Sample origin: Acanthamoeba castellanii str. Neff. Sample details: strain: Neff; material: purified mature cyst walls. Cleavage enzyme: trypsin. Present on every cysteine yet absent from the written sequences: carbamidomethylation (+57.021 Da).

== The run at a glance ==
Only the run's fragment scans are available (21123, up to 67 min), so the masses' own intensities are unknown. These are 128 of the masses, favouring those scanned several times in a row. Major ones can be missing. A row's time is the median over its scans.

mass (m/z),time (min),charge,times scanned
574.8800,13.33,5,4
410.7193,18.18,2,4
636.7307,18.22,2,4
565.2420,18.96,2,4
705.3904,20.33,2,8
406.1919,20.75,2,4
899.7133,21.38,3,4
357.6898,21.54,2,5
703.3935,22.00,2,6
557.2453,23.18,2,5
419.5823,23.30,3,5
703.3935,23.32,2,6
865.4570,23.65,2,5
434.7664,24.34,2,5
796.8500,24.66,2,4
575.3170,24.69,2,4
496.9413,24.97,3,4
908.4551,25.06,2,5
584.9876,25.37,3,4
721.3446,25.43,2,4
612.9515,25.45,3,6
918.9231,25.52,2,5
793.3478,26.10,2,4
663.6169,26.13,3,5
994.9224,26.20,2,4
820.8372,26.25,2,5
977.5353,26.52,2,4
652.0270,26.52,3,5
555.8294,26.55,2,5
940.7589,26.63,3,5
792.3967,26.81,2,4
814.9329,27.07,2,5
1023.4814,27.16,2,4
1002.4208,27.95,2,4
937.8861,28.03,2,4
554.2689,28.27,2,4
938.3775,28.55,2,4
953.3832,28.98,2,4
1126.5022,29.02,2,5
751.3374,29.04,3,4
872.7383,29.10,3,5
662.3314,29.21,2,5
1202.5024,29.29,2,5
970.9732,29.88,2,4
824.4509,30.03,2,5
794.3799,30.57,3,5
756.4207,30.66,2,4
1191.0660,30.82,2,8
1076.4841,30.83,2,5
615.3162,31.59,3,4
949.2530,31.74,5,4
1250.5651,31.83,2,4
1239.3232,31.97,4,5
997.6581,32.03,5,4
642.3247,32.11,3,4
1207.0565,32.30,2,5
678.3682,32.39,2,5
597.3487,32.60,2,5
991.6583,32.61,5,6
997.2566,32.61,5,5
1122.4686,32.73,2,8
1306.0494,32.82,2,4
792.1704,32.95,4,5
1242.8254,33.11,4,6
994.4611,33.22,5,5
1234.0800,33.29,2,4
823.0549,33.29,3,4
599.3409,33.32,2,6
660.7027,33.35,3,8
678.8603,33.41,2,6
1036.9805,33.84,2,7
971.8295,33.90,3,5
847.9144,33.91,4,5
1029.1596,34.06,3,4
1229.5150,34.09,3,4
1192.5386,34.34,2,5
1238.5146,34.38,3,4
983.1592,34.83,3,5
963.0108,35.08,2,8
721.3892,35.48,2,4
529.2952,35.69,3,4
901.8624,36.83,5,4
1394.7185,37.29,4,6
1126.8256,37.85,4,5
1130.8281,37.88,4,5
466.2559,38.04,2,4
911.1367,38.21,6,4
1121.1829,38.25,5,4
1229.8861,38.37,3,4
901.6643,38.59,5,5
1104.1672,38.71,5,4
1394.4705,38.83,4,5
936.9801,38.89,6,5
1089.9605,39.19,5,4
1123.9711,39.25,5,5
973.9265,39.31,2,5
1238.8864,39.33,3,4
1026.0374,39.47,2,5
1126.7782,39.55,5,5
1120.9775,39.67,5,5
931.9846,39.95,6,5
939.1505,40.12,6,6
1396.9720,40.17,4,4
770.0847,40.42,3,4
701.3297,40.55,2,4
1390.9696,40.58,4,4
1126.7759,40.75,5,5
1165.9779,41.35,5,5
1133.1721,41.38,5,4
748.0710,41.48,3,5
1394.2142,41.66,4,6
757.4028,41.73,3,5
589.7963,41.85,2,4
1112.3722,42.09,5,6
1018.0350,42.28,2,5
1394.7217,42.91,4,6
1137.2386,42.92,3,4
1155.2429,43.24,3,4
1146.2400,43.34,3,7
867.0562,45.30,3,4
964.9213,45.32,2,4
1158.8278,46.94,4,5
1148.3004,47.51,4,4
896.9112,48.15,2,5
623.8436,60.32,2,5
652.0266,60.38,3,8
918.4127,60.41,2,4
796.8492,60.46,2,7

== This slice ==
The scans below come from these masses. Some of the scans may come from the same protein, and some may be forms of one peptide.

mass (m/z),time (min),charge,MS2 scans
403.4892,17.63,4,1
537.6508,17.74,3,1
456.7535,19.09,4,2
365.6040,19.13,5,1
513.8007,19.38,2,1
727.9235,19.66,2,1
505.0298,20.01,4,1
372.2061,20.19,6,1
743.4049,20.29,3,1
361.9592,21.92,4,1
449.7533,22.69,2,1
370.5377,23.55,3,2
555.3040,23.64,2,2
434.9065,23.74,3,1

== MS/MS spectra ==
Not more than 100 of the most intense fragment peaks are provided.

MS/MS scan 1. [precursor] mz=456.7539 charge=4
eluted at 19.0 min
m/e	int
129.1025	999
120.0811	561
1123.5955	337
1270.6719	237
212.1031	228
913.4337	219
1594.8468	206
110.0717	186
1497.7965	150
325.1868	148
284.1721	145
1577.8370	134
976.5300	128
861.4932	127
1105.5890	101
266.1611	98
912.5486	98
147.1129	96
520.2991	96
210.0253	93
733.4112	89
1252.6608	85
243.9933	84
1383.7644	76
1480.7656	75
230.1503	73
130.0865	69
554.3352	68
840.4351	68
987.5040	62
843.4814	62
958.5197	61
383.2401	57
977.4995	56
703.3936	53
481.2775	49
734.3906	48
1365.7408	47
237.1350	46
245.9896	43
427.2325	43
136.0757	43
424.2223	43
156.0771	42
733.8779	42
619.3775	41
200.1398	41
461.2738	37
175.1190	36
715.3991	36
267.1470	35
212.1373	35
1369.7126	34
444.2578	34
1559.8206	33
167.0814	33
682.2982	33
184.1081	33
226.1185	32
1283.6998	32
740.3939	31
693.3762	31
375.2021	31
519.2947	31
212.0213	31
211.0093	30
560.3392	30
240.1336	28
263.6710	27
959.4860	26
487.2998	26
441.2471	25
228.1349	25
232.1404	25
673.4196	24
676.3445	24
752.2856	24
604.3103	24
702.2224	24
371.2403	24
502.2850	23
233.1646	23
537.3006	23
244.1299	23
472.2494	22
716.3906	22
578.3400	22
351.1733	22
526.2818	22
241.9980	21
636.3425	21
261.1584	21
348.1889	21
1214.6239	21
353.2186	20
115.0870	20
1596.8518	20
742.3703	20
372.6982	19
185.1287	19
Top candidate: TKPNLFFDKNVHVHK - 0.99
Protein: WH2 motif domain containing protein (ACA1_127630, L8GE17)
Assigned peaks: [(110.0717, "H immonium"), (120.0811, "F immonium"), (129.1025, "y(1)-H2O"), (130.0865, "y(1)-NH3"), (147.1129, "y(1)"), (184.1081, "internal PN-CO"), (200.1398, "internal NL-CO"), (212.1031, "internal PN"), (212.1373, "b(2)-H2O"), (228.1349, "internal NL"), (230.1503, "b(2)"), (233.1646, "internal LF-CO"), (237.1350, "internal VH"), (244.1299, "internal DK"), (261.1584, "internal LF"), (266.1611, "y(2)-H2O"), (267.1470, "y(2)-NH3"), (284.1721, "y(2)"), (325.1868, "internal PNL"), (375.2021, "y(9)^3"), (383.2401, "y(3)"), (424.2223, "y(10)^3"), (441.2471, "b(4)"), (502.2850, "y(4)-H2O"), (520.2991, "y(4)"), (537.3006, "b(5)-NH3"), (554.3352, "b(5)"), (619.3775, "y(5)"), (716.3906, "y(6)-NH3"), (733.4112, "y(6)"), (740.3939, "y(12)-H2O^2"), (861.4932, "y(7)"), (958.5197, "y(8)-H2O"), (976.5300, "y(8)"), (1105.5890, "y(9)-H2O"), (1123.5955, "y(9)"), (1252.6608, "y(10)-H2O"), (1270.6719, "y(10)"), (1365.7408, "y(11)-H2O"), (1383.7644, "y(11)"), (1480.7656, "y(12)-NH3"), (1497.7965, "y(12)"), (1577.8370, "y(13)-NH3"), (1594.8468, "y(13)")]

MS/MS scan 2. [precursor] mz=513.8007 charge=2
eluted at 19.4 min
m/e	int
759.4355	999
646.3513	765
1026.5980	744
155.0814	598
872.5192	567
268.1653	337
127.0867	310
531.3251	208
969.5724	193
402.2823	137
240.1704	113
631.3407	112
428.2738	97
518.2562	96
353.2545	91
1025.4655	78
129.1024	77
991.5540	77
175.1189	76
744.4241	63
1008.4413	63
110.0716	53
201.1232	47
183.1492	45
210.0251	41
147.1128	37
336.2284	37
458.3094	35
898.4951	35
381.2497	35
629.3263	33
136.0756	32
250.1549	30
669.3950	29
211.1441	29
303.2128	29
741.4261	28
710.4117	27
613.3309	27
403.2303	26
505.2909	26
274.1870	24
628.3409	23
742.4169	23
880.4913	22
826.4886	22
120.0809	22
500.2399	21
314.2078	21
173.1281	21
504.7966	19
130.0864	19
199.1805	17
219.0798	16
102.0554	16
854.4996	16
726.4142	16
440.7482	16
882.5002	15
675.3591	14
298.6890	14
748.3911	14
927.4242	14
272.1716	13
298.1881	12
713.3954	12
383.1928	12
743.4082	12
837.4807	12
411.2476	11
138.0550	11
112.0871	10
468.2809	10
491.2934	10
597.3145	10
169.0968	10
Top candidate: GPLLDEVRK - 0.99
Protein: WH2 motif domain containing protein (ACA1_127630, L8GE17)
Assigned peaks: [(102.0554, "E immonium"), (112.0871, "R-NH3 immonium"), (127.0867, "a(2)"), (129.1024, "y(1)-H2O"), (130.0864, "y(1)-NH3"), (147.1128, "y(1)"), (155.0814, "b(2)"), (183.1492, "internal PL-CO"), (211.1441, "internal PL"), (240.1704, "a(3)"), (250.1549, "b(3)-H2O"), (268.1653, "b(3)"), (303.2128, "y(2)"), (353.2545, "a(4)"), (381.2497, "b(4)"), (402.2823, "y(3)"), (440.7482, "b(8)^2"), (504.7966, "precursor-H2O^2"), (505.2909, "precursor-NH3^2"), (531.3251, "y(4)"), (628.3409, "y(5)-H2O"), (629.3263, "y(5)-NH3"), (646.3513, "y(5)"), (741.4261, "y(6)-H2O"), (759.4355, "y(6)"), (872.5192, "y(7)"), (880.4913, "b(8)"), (969.5724, "y(8)"), (1026.5980, "precursor")]

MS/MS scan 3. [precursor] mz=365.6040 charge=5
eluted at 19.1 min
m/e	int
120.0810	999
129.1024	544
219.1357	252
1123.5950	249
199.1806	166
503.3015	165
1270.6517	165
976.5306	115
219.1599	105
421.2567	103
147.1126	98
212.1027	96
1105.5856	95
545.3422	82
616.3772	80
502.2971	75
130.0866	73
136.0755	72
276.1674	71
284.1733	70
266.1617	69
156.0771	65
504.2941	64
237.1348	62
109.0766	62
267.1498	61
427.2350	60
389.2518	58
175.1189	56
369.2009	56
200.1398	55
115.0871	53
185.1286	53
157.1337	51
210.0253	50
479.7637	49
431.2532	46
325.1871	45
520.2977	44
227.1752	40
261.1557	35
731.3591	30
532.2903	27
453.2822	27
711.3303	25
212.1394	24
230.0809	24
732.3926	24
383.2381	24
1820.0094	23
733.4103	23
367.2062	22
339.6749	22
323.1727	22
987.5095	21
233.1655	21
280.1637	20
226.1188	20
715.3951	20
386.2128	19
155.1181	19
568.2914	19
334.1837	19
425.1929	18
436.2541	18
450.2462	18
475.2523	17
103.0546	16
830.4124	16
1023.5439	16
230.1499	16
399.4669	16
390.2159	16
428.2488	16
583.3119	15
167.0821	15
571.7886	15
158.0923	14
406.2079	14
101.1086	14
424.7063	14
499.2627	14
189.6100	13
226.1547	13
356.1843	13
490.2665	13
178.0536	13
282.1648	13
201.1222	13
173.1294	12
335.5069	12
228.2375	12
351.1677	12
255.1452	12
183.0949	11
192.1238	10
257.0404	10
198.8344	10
Same neutral mass as scan 1, in a different charge state and at about the same time. Recurring here: scan 1's y(1), y(2), y(3), y(4), y(6), y(8), y(9) and y(10).
Top candidate: TKPNLFFDKNVHVHK - 0.99
Protein: WH2 motif domain containing protein (ACA1_127630, L8GE17)
Assigned peaks: [(101.1086, "K immonium"), (120.0810, "F immonium"), (129.1024, "y(1)-H2O"), (130.0866, "y(1)-NH3"), (147.1126, "y(1)"), (192.1238, "y(3)^2"), (212.1394, "b(2)-H2O"), (230.1499, "b(2)"), (266.1617, "y(2)-H2O"), (267.1498, "y(2)-NH3"), (284.1733, "y(2)"), (325.1871, "internal PNL"), (367.2062, "y(6)^2"), (383.2381, "y(3)"), (431.2532, "y(7)^2"), (450.2462, "internal NVHV"), (453.2822, "internal KPNL"), (479.7637, "y(8)-H2O^2"), (520.2977, "y(4)"), (532.2903, "y(13)^3"), (733.4103, "y(6)"), (976.5306, "y(8)"), (1105.5856, "y(9)-H2O"), (1123.5950, "y(9)"), (1270.6517, "y(10)")]

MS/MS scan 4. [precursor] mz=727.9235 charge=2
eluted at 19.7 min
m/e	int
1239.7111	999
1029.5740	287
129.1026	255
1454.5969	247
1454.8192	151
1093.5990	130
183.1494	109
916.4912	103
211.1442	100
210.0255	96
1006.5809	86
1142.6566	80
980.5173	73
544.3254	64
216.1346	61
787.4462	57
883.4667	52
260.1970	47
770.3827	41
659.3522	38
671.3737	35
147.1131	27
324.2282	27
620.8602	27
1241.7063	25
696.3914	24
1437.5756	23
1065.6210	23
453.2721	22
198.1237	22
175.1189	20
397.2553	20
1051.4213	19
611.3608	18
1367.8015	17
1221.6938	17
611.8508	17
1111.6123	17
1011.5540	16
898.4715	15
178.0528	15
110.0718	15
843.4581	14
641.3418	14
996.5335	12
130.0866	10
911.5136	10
Top candidate: SKPLIEKDFHLK - 0.99
Protein: WH2 motif domain containing protein (ACA1_127630, L8GE17)
Assigned peaks: [(110.0718, "H immonium"), (129.1026, "y(1)-H2O"), (130.0866, "y(1)-NH3"), (147.1131, "y(1)"), (183.1494, "internal PL-CO"), (198.1237, "b(2)-H2O"), (211.1442, "internal PL"), (216.1346, "b(2)"), (260.1970, "y(2)"), (324.2282, "internal PLI"), (397.2553, "y(3)"), (453.2721, "internal PLIE"), (544.3254, "y(4)"), (611.8508, "y(10)-NH3^2"), (641.3418, "y(5)-H2O"), (659.3522, "y(5)"), (696.3914, "internal PLIEKD"), (787.4462, "y(6)"), (898.4715, "y(7)-H2O"), (911.5136, "b(8)"), (916.4912, "y(7)"), (1011.5540, "y(8)-H2O"), (1029.5740, "y(8)"), (1142.6566, "y(9)"), (1221.6938, "y(10)-H2O"), (1239.7111, "y(10)"), (1367.8015, "y(11)")]

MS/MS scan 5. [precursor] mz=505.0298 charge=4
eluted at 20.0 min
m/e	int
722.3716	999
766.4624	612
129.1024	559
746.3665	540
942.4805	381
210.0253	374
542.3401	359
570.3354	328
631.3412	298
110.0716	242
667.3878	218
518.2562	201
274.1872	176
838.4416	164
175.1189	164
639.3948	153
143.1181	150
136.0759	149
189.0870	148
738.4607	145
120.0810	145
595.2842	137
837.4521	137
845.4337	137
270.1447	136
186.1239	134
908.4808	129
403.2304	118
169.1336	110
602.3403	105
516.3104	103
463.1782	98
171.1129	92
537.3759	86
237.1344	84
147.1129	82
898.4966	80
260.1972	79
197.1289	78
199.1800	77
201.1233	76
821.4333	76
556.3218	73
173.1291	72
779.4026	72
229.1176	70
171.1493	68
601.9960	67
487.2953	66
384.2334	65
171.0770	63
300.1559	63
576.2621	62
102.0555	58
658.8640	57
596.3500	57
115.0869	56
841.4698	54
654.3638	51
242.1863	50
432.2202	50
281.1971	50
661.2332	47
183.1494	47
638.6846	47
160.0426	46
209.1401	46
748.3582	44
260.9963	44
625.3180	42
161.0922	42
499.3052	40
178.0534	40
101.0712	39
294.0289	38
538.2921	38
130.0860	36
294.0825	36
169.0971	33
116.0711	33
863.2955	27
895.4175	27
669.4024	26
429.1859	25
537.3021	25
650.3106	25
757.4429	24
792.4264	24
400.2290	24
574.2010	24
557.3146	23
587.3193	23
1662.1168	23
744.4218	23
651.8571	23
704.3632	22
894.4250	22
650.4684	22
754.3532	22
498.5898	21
Top candidate: NVHVHKFEKGPLLDEVR - 0.99
Protein: WH2 motif domain containing protein (ACA1_127630, L8GE17)
Assigned peaks: [(102.0555, "E immonium"), (110.0716, "H immonium"), (120.0810, "F immonium"), (175.1189, "y(1)"), (186.1239, "a(2)"), (274.1872, "y(2)"), (403.2304, "y(3)"), (518.2562, "y(4)"), (601.9960, "y(15)^3"), (631.3412, "y(5)"), (651.8571, "y(11)^2"), (744.4218, "y(6)"), (841.4698, "y(7)"), (845.4337, "b(7)-NH3"), (898.4966, "y(8)")]

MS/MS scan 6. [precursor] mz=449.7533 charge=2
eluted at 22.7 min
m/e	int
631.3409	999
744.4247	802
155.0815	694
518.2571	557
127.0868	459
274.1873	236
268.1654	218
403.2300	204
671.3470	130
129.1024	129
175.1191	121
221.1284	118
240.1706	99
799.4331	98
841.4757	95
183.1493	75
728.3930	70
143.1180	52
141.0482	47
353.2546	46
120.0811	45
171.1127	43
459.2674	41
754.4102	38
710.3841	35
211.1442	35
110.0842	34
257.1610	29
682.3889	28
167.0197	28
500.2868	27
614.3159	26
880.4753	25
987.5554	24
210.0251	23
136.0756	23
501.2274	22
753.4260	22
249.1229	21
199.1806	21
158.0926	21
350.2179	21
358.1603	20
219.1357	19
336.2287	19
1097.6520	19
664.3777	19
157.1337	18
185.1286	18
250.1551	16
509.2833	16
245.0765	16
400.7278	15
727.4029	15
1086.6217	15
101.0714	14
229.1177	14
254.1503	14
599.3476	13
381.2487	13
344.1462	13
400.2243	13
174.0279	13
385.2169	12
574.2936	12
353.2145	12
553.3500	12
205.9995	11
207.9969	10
Against scan 2, the neutral mass is about 128.09 Da lighter. Recurring here: that scan's b(2), b(3) and b(4). Shifted by that mass: that scan's y(2) to 175.1191 (y(1) here), y(3) to 274.1873 (y(2) here), y(4) to 403.2300 (y(3) here), y(5) to 518.2571 (y(4) here), y(6) to 631.3409 (y(5) here).
Top candidate: GPLLDEVR - 0.99
Protein: WH2 motif domain containing protein (ACA1_127630, L8GE17)
Assigned peaks: [(127.0868, "a(2)"), (155.0815, "b(2)"), (158.0926, "y(1)-NH3"), (175.1191, "y(1)"), (183.1493, "internal PL-CO"), (211.1442, "internal PL"), (229.1177, "internal LD"), (240.1706, "a(3)"), (245.0765, "internal DE"), (250.1551, "b(3)-H2O"), (257.1610, "y(2)-NH3"), (268.1654, "b(3)"), (274.1873, "y(2)"), (344.1462, "internal DEV"), (353.2546, "a(4)"), (358.1603, "internal LDE"), (381.2487, "b(4)"), (385.2169, "y(3)-H2O"), (403.2300, "y(3)"), (501.2274, "y(4)-NH3"), (518.2571, "y(4)"), (614.3159, "y(5)-NH3"), (631.3409, "y(5)"), (727.4029, "y(6)-NH3"), (744.4247, "y(6)"), (841.4757, "y(7)")]

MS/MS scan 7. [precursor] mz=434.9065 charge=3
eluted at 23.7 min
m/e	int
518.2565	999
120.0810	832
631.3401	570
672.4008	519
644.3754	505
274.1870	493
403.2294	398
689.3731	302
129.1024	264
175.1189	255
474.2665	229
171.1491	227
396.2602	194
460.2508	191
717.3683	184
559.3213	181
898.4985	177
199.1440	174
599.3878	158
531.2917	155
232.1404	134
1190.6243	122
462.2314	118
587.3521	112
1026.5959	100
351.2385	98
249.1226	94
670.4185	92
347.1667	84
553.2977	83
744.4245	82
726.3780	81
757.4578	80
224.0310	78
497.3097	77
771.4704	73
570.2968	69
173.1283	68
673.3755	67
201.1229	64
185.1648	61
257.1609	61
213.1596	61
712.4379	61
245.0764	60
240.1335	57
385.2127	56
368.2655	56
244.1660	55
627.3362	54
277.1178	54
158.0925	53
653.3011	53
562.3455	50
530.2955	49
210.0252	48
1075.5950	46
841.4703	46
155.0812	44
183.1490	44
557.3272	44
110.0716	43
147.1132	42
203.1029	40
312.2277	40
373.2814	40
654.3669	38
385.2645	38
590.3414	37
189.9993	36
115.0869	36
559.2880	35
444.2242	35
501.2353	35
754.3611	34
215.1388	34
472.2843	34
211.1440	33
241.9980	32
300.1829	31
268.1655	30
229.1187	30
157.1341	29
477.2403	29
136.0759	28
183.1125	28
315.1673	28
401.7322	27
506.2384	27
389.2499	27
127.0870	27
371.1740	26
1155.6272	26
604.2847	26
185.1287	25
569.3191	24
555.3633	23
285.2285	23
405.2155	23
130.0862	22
Relative to scan 6, the neutral mass is about 404.21 Da heavier. The peaks in common include that scan's y(1), y(2), y(3), y(4), y(5), y(6) and y(7). Shifted by that mass: scan 6's b(2) to 559.2880 (b(5) here).
Top candidate: FEKGPLLDEVR - 0.99
Protein: WH2 motif domain containing protein (ACA1_127630, L8GE17)
Assigned peaks: [(120.0810, "F immonium"), (127.0870, "internal GP-CO"), (155.0812, "internal GP"), (158.0925, "y(1)-NH3"), (175.1189, "y(1)"), (183.1490, "internal PL-CO"), (211.1440, "internal PL"), (245.0764, "internal DE"), (249.1226, "a(2)"), (257.1609, "y(2)-NH3"), (268.1655, "internal GPL"), (274.1870, "y(2)"), (277.1178, "b(2)"), (315.1673, "internal EKG"), (396.2602, "internal KGPL"), (403.2294, "y(3)"), (405.2155, "b(3)"), (444.2242, "b(4)-H2O"), (462.2314, "b(4)"), (501.2353, "y(4)-NH3"), (518.2565, "y(4)"), (531.2917, "a(5)"), (559.2880, "b(5)"), (569.3191, "y(10)-H2O^2"), (631.3401, "y(5)"), (654.3669, "b(6)-H2O"), (744.4245, "y(6)"), (841.4703, "y(7)"), (898.4985, "y(8)"), (1026.5959, "y(9)"), (1155.6272, "y(10)")]
Probably mixed in: LDRQGFLAEVR (3+, m/z 435.24): b(2) 229.1187, y(4) 474.2665, b(5) 570.2968, y(5) 587.3521, b(6) 717.3683, y(9) 1075.5950, y(10) 1190.6243

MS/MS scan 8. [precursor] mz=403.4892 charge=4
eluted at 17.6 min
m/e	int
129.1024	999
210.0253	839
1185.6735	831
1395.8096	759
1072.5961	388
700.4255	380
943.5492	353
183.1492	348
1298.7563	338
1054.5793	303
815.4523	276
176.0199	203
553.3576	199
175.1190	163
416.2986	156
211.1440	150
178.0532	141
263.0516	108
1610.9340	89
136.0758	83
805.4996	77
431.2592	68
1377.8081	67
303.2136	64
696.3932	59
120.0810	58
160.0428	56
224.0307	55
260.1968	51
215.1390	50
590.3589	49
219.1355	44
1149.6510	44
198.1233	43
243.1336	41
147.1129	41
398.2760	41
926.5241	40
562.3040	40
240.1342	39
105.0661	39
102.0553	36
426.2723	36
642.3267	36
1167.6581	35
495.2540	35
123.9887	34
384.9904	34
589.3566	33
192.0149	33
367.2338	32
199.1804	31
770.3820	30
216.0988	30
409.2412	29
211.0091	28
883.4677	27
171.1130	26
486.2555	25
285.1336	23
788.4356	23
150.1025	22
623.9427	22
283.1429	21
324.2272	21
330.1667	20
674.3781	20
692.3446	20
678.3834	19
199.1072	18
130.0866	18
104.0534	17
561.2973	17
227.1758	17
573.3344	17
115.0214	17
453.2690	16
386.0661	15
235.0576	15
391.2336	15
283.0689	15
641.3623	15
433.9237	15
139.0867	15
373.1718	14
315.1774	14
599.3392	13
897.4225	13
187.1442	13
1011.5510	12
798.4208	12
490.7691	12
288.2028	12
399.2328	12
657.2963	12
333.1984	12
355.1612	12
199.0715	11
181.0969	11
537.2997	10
Against scan 4, this peptide measures about 156.10 Da heavier. Shifted by that mass: scan 4's y(1) to 303.2136 (y(2) here), y(2) to 416.2986 (y(3) here), y(3) to 553.3576 (y(4) here), y(4) to 700.4255 (y(5) here), y(5) to 815.4523 (y(6) here).
Top candidate: SKPLIEKDFHLKR - 0.95
Protein: WH2 motif domain containing protein (ACA1_127630, L8GE17)
Assigned peaks: [(102.0553, "E immonium"), (120.0810, "F immonium"), (175.1190, "y(1)"), (183.1492, "internal PL-CO"), (198.1233, "b(2)-H2O"), (199.1072, "b(2)-NH3"), (199.1804, "internal LI-CO"), (211.1440, "internal PL"), (215.1390, "internal IE-CO"), (227.1758, "internal LI"), (243.1336, "internal IE"), (285.1336, "internal FH"), (303.2136, "y(2)"), (324.2272, "internal PLI"), (355.1612, "internal EKD-H2O"), (373.1718, "internal EKD"), (398.2760, "a(4)"), (399.2328, "precursor-NH3^4"), (409.2412, "b(4)-NH3"), (416.2986, "y(3)"), (426.2723, "b(4)"), (453.2690, "internal PLIE"), (486.2555, "internal IEKD"), (553.3576, "y(4)"), (696.3932, "internal PLIEKD"), (700.4255, "y(5)"), (798.4208, "y(6)-NH3"), (815.4523, "y(6)"), (926.5241, "y(7)-NH3"), (943.5492, "y(7)"), (1054.5793, "y(8)-H2O"), (1072.5961, "y(8)"), (1167.6581, "y(9)-H2O"), (1185.6735, "y(9)"), (1298.7563, "y(10)"), (1377.8081, "y(11)-H2O"), (1395.8096, "y(11)"), (1610.9340, "precursor")]

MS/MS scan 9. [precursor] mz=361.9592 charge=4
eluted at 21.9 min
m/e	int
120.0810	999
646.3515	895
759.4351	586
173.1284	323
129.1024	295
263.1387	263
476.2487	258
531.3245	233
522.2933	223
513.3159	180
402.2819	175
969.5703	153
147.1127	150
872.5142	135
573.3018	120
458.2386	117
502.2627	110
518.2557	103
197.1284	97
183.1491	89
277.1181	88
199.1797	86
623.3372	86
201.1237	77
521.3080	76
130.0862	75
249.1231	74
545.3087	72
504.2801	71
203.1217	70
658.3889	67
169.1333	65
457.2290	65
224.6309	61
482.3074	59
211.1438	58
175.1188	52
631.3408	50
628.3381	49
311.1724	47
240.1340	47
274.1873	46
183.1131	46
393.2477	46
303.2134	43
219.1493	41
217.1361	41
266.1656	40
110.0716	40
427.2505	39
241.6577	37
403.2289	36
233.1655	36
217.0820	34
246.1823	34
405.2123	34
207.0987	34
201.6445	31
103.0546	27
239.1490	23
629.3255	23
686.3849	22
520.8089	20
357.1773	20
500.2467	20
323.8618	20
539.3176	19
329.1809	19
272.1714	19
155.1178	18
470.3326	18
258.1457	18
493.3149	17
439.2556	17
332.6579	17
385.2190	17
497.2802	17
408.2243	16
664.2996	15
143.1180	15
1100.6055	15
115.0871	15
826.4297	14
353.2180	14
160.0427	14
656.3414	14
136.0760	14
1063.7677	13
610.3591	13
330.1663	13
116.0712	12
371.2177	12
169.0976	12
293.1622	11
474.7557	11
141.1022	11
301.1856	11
Top candidate: unknown

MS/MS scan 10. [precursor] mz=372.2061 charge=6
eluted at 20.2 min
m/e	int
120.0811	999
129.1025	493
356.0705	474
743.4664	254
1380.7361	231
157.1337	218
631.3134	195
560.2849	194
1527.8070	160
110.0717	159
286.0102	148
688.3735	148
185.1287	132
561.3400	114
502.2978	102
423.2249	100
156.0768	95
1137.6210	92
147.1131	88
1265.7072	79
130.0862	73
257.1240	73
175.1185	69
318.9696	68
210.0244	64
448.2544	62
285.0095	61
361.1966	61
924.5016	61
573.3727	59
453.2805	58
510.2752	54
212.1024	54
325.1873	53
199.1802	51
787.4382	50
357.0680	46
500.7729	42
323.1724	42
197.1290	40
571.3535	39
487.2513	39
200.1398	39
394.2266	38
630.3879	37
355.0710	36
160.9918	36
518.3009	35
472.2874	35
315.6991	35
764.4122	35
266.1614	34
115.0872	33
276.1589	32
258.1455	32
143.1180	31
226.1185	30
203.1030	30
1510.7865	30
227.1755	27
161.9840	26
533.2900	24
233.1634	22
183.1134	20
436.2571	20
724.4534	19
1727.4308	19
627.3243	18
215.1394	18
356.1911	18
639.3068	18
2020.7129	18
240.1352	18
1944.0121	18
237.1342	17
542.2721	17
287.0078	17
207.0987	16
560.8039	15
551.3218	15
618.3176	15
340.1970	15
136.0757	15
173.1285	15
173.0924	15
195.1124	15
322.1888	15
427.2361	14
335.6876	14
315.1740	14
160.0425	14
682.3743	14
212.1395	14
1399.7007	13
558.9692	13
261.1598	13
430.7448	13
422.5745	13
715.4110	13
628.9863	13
Relative to scan 1, the neutral mass is about 404.21 Da heavier. Shared peaks include scan 1's y(1). Shifted by that mass: that scan's y(2) to 688.3735 (y(5) here), y(3) to 787.4382 (y(6) here), y(4) to 924.5016 (y(7) here), y(6) to 1137.6210 (y(9) here), y(7) to 1265.7072 (y(10) here).
Top candidate: TKPNLFFDKNVHVHKFEK - 0.99
Protein: WH2 motif domain containing protein (ACA1_127630, L8GE17)
Assigned peaks: [(110.0717, "H immonium"), (120.0811, "F immonium"), (129.1025, "y(1)-H2O"), (130.0862, "y(1)-NH3"), (147.1131, "y(1)"), (212.1395, "b(2)-H2O"), (258.1455, "y(2)-H2O"), (276.1589, "y(2)"), (325.1873, "internal PNL"), (335.6876, "y(5)-H2O^2"), (340.1970, "internal KPN"), (394.2266, "y(6)^2"), (422.5745, "y(10)^3"), (423.2249, "y(3)"), (453.2805, "internal KPNL"), (542.2721, "internal HKFE"), (551.3218, "y(4)"), (558.9692, "y(13)^3"), (560.8039, "y(9)-NH3^2"), (688.3735, "y(5)"), (764.4122, "y(12)^2"), (787.4382, "y(6)"), (924.5016, "y(7)"), (1137.6210, "y(9)"), (1265.7072, "y(10)"), (1380.7361, "y(11)"), (1510.7865, "y(12)-NH3"), (1527.8070, "y(12)")]

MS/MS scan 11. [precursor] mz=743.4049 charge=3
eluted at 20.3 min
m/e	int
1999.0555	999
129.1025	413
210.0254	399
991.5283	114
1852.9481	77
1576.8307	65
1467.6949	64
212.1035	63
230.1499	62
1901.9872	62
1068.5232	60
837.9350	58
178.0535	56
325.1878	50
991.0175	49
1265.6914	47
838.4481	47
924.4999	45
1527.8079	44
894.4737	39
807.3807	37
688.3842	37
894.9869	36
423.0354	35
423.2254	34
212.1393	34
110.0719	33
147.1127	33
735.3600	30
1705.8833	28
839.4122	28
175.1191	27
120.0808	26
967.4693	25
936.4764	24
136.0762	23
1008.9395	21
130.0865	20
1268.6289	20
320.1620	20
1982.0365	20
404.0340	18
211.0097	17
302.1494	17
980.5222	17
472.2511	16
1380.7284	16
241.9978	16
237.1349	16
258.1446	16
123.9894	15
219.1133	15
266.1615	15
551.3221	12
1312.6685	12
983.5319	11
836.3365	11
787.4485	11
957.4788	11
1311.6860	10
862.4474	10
Same neutral mass as scan 10, in a different charge state and at about the same time. Shared peaks include scan 10's y(3), y(4), y(5), y(6), y(7), y(10), y(11) and y(12).
Top candidate: TKPNLFFDKNVHVHKFEK - 0.99
Protein: WH2 motif domain containing protein (ACA1_127630, L8GE17)
Assigned peaks: [(110.0719, "H immonium"), (120.0808, "F immonium"), (129.1025, "y(1)-H2O"), (130.0865, "y(1)-NH3"), (147.1127, "y(1)"), (212.1035, "internal PN"), (212.1393, "b(2)-H2O"), (230.1499, "b(2)"), (237.1349, "internal VH"), (258.1446, "y(2)-H2O"), (266.1615, "internal HK"), (325.1878, "internal PNL"), (423.2254, "y(3)"), (551.3221, "y(4)"), (688.3842, "y(5)"), (787.4485, "y(6)"), (837.9350, "y(13)^2"), (894.4737, "y(14)^2"), (894.9869, "b(15)-NH3^2"), (924.4999, "y(7)"), (991.0175, "y(16)-H2O^2"), (991.5283, "y(16)-NH3^2"), (1265.6914, "y(10)"), (1380.7284, "y(11)"), (1527.8079, "y(12)"), (1901.9872, "y(15)"), (1982.0365, "y(16)-NH3"), (1999.0555, "y(16)")]

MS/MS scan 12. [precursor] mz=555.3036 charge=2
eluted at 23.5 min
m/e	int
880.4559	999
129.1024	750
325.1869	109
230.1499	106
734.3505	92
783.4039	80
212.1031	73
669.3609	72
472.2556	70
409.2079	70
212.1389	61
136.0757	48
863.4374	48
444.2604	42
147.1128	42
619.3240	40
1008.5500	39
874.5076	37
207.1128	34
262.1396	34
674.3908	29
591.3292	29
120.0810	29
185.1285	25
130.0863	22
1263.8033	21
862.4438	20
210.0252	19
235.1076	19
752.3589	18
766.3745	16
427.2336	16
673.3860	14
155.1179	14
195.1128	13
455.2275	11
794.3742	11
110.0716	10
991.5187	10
Relative to scan 3, the neutral mass is about 714.39 Da lighter. The peaks in common include scan 3's b(2) and y(1). Shifted by that mass: scan 3's y(8) to 262.1396 (y(2) here), y(9) to 409.2079 (y(3) here).
Top candidate: TKPNLFFDK - 0.99
Protein: WH2 motif domain containing protein (ACA1_127630, L8GE17)
Assigned peaks: [(120.0810, "F immonium"), (129.1024, "y(1)-H2O"), (130.0863, "y(1)-NH3"), (147.1128, "y(1)"), (212.1031, "internal PN"), (212.1389, "b(2)-H2O"), (230.1499, "b(2)"), (262.1396, "y(2)"), (325.1869, "internal PNL"), (409.2079, "y(3)"), (472.2556, "internal PNLF"), (619.3240, "internal PNLFF"), (669.3609, "y(5)"), (734.3505, "internal PNLFFD"), (766.3745, "y(6)-NH3"), (783.4039, "y(6)"), (862.4438, "y(7)-H2O"), (863.4374, "y(7)-NH3"), (880.4559, "y(7)"), (991.5187, "y(8)-NH3"), (1008.5500, "y(8)")]

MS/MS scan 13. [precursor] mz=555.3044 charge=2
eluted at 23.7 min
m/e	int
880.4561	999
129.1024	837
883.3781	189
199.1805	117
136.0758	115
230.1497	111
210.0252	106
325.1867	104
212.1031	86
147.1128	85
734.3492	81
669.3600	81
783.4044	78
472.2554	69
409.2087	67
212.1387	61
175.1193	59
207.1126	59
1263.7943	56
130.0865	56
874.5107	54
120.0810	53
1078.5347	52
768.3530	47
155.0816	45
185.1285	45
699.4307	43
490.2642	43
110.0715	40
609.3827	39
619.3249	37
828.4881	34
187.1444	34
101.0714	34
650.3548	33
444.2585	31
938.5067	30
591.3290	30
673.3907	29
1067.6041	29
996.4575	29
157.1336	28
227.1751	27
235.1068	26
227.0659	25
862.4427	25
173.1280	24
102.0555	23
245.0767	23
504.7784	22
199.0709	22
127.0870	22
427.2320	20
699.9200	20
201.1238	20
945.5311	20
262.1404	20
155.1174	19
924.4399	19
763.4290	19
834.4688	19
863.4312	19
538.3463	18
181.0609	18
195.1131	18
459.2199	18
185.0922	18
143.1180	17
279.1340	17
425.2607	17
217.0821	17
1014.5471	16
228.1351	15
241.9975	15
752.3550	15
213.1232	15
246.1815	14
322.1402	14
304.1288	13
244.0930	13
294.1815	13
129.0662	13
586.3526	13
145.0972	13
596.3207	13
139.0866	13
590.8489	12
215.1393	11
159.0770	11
The same precursor as scan 12 and at about the same time. The peaks in common include that scan's b(2), y(1), y(2), y(3), y(5), y(6) and y(7).
Top candidate: TKPNLFFDK - 0.99
Protein: WH2 motif domain containing protein (ACA1_127630, L8GE17)
Assigned peaks: [(120.0810, "F immonium"), (129.1024, "y(1)-H2O"), (130.0865, "y(1)-NH3"), (147.1128, "y(1)"), (212.1387, "b(2)-H2O"), (213.1232, "b(2)-NH3"), (230.1497, "b(2)"), (262.1404, "y(2)"), (325.1867, "internal PNL"), (409.2087, "y(3)"), (472.2554, "internal PNLF"), (504.7784, "y(8)^2"), (619.3249, "internal PNLFF"), (669.3600, "y(5)"), (734.3492, "internal PNLFFD"), (783.4044, "y(6)"), (862.4427, "y(7)-H2O"), (863.4312, "y(7)-NH3"), (880.4561, "y(7)")]

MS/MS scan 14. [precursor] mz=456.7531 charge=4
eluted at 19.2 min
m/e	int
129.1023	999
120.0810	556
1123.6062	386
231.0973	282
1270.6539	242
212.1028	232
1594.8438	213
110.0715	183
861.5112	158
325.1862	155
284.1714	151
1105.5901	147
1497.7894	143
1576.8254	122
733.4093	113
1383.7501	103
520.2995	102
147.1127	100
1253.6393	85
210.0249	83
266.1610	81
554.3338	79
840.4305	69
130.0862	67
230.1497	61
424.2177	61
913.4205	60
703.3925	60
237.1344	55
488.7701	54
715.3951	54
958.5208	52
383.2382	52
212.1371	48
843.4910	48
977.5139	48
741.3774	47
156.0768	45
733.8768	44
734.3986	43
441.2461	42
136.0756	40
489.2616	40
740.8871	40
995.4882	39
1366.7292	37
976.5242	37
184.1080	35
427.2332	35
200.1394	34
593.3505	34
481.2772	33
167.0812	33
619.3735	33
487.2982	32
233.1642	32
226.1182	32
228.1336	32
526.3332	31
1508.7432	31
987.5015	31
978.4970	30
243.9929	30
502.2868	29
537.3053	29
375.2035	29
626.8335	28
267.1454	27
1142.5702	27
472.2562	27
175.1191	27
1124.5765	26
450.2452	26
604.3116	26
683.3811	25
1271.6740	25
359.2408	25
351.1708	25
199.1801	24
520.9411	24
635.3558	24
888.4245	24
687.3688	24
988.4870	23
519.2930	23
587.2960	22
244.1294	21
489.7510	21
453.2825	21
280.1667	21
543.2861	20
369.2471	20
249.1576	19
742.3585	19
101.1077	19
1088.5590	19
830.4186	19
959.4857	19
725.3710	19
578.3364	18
The same neutral mass as scan 3, at another charge and at about the same time. Recurring here: scan 3's y(1), y(2), y(3), y(4), y(6), y(8), y(9) and y(10).
Top candidate: TKPNLFFDKNVHVHK - 0.99
Protein: WH2 motif domain containing protein (ACA1_127630, L8GE17)
Assigned peaks: [(101.1077, "K immonium"), (110.0715, "H immonium"), (120.0810, "F immonium"), (129.1023, "y(1)-H2O"), (130.0862, "y(1)-NH3"), (147.1127, "y(1)"), (184.1080, "internal PN-CO"), (200.1394, "internal NL-CO"), (212.1028, "internal PN"), (212.1371, "b(2)-H2O"), (228.1336, "internal NL"), (230.1497, "b(2)"), (237.1344, "internal VH"), (244.1294, "internal DK"), (266.1610, "y(2)-H2O"), (267.1454, "y(2)-NH3"), (284.1714, "y(2)"), (325.1862, "internal PNL"), (375.2035, "y(9)^3"), (383.2382, "y(3)"), (424.2177, "b(4)-NH3"), (441.2461, "b(4)"), (450.2452, "internal NVHV"), (453.2825, "internal KPNL"), (472.2562, "internal PNLF"), (488.7701, "y(8)^2"), (502.2868, "y(4)-H2O"), (520.2995, "y(4)"), (526.3332, "a(5)"), (537.3053, "b(5)-NH3"), (554.3338, "b(5)"), (619.3735, "y(5)"), (626.8335, "y(10)-H2O^2"), (683.3811, "b(6)-H2O"), (733.4093, "y(6)"), (740.8871, "y(12)-NH3^2"), (861.5112, "y(7)"), (958.5208, "y(8)-H2O"), (976.5242, "y(8)"), (1105.5901, "y(9)-H2O"), (1123.6062, "y(9)"), (1253.6393, "y(10)-NH3"), (1270.6539, "y(10)"), (1366.7292, "y(11)-NH3"), (1383.7501, "y(11)"), (1497.7894, "y(12)"), (1576.8254, "y(13)-H2O"), (1594.8438, "y(13)")]

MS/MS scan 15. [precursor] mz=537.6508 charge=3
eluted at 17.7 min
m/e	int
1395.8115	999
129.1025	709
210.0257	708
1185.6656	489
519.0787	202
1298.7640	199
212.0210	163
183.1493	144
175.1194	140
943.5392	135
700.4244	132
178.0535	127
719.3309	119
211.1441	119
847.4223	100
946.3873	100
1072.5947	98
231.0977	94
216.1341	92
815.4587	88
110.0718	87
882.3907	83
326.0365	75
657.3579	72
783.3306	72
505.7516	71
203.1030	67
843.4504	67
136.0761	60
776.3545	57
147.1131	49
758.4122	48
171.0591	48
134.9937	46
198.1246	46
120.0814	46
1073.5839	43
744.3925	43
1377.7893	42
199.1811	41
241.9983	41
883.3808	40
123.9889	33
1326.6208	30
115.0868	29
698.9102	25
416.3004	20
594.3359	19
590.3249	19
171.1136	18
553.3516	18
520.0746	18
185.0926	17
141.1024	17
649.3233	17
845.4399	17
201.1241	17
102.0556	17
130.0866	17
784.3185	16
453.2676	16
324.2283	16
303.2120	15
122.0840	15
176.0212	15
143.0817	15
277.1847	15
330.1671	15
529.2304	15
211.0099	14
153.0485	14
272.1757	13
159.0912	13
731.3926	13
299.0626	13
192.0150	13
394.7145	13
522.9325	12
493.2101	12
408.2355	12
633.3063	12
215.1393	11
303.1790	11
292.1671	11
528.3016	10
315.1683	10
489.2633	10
The same neutral mass as scan 8, at another charge and at about the same time. Recurring here: scan 8's y(4), y(5), y(6), y(7), y(8), y(9), y(10) and y(11).
Top candidate: SKPLIEKDFHLKR - 0.99
Protein: WH2 motif domain containing protein (ACA1_127630, L8GE17)
Assigned peaks: [(102.0556, "E immonium"), (110.0718, "H immonium"), (120.0814, "F immonium"), (175.1194, "y(1)"), (198.1246, "b(2)-H2O"), (216.1341, "b(2)"), (277.1847, "y(4)^2"), (303.2120, "y(2)"), (324.2283, "internal PLI"), (408.2355, "y(6)^2"), (416.3004, "y(3)"), (553.3516, "y(4)"), (700.4244, "y(5)"), (815.4587, "y(6)"), (943.5392, "y(7)"), (1072.5947, "y(8)"), (1185.6656, "y(9)"), (1298.7640, "y(10)"), (1377.7893, "y(11)-H2O"), (1395.8115, "y(11)")]

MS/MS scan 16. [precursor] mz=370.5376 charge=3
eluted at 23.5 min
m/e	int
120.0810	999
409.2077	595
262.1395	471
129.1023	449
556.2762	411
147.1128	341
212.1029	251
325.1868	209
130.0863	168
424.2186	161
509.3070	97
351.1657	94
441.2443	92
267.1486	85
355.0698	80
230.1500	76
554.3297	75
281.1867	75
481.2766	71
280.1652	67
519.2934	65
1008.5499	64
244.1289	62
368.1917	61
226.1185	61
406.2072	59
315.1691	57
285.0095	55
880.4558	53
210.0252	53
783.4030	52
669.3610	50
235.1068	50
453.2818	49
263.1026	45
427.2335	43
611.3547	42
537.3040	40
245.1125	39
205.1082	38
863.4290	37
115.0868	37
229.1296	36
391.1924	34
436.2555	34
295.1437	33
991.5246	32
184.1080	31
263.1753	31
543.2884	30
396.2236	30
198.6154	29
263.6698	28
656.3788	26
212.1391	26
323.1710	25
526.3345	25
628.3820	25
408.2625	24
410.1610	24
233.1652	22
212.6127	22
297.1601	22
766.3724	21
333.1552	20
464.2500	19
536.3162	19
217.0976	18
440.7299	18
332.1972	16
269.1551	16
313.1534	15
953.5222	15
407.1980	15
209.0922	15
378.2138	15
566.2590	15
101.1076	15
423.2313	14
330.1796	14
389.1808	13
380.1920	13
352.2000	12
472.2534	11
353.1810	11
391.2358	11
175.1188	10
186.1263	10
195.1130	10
The same neutral mass as scan 12, at another charge and at about the same time. Recurring here: scan 12's b(2), y(1), y(2), y(3), y(5), y(6), y(7) and y(8).
Top candidate: TKPNLFFDK - 0.99
Protein: WH2 motif domain containing protein (ACA1_127630, L8GE17)
Assigned peaks: [(101.1076, "K immonium"), (120.0810, "F immonium"), (129.1023, "y(1)-H2O"), (130.0863, "y(1)-NH3"), (147.1128, "y(1)"), (184.1080, "internal PN-CO"), (205.1082, "y(3)^2"), (212.1029, "internal PN"), (212.1391, "b(2)-H2O"), (212.6127, "b(4)-NH3^2"), (230.1500, "b(2)"), (235.1068, "internal FD-CO"), (244.1289, "y(2)-H2O"), (245.1125, "y(2)-NH3"), (262.1395, "y(2)"), (263.1026, "internal FD"), (267.1486, "internal FF-CO"), (269.1551, "b(5)-NH3^2"), (295.1437, "internal FF"), (325.1868, "internal PNL"), (409.2077, "y(3)"), (423.2313, "b(4)-H2O"), (424.2186, "b(4)-NH3"), (440.7299, "y(7)^2"), (441.2443, "b(4)"), (453.2818, "internal KPNL"), (472.2534, "internal PNLF"), (526.3345, "a(5)"), (536.3162, "b(5)-H2O"), (537.3040, "b(5)-NH3"), (554.3297, "b(5)"), (556.2762, "y(4)"), (669.3610, "y(5)"), (766.3724, "y(6)-NH3"), (783.4030, "y(6)"), (863.4290, "y(7)-NH3"), (880.4558, "y(7)"), (991.5246, "y(8)-NH3"), (1008.5499, "y(8)")]

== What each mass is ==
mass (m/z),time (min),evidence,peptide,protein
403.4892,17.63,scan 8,SKPLIEKDFHLKR,WH2 motif domain containing protein (L8GE17)
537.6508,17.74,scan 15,SKPLIEKDFHLKR,WH2 motif domain containing protein (L8GE17)
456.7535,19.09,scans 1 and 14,TKPNLFFDKNVHVHK,WH2 motif domain containing protein (L8GE17)
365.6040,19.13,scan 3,TKPNLFFDKNVHVHK,WH2 motif domain containing protein (L8GE17)
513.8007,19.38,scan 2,GPLLDEVRK,WH2 motif domain containing protein (L8GE17)
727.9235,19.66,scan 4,SKPLIEKDFHLK,WH2 motif domain containing protein (L8GE17)
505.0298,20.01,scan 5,NVHVHKFEKGPLLDEVR,WH2 motif domain containing protein (L8GE17)
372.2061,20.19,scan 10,TKPNLFFDKNVHVHKFEK,WH2 motif domain containing protein (L8GE17)
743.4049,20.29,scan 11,TKPNLFFDKNVHVHKFEK,WH2 motif domain containing protein (L8GE17)
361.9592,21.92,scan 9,unknown,-
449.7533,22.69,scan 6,GPLLDEVR,WH2 motif domain containing protein (L8GE17)
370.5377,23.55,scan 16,TKPNLFFDK,WH2 motif domain containing protein (L8GE17)
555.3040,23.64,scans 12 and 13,TKPNLFFDK,WH2 motif domain containing protein (L8GE17)
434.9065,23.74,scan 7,FEKGPLLDEVR,WH2 motif domain containing protein (L8GE17)

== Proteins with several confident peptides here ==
- Scans 1, 2, 3, 4, 5, 6, 7, 8, 10, 11, 12, 13, 14, 15 and 16: 9 peptides of WH2 motif domain containing protein (ACA1_127630, L8GE17). These scans cover residues 263-289 and 304-316 of its 335 residues.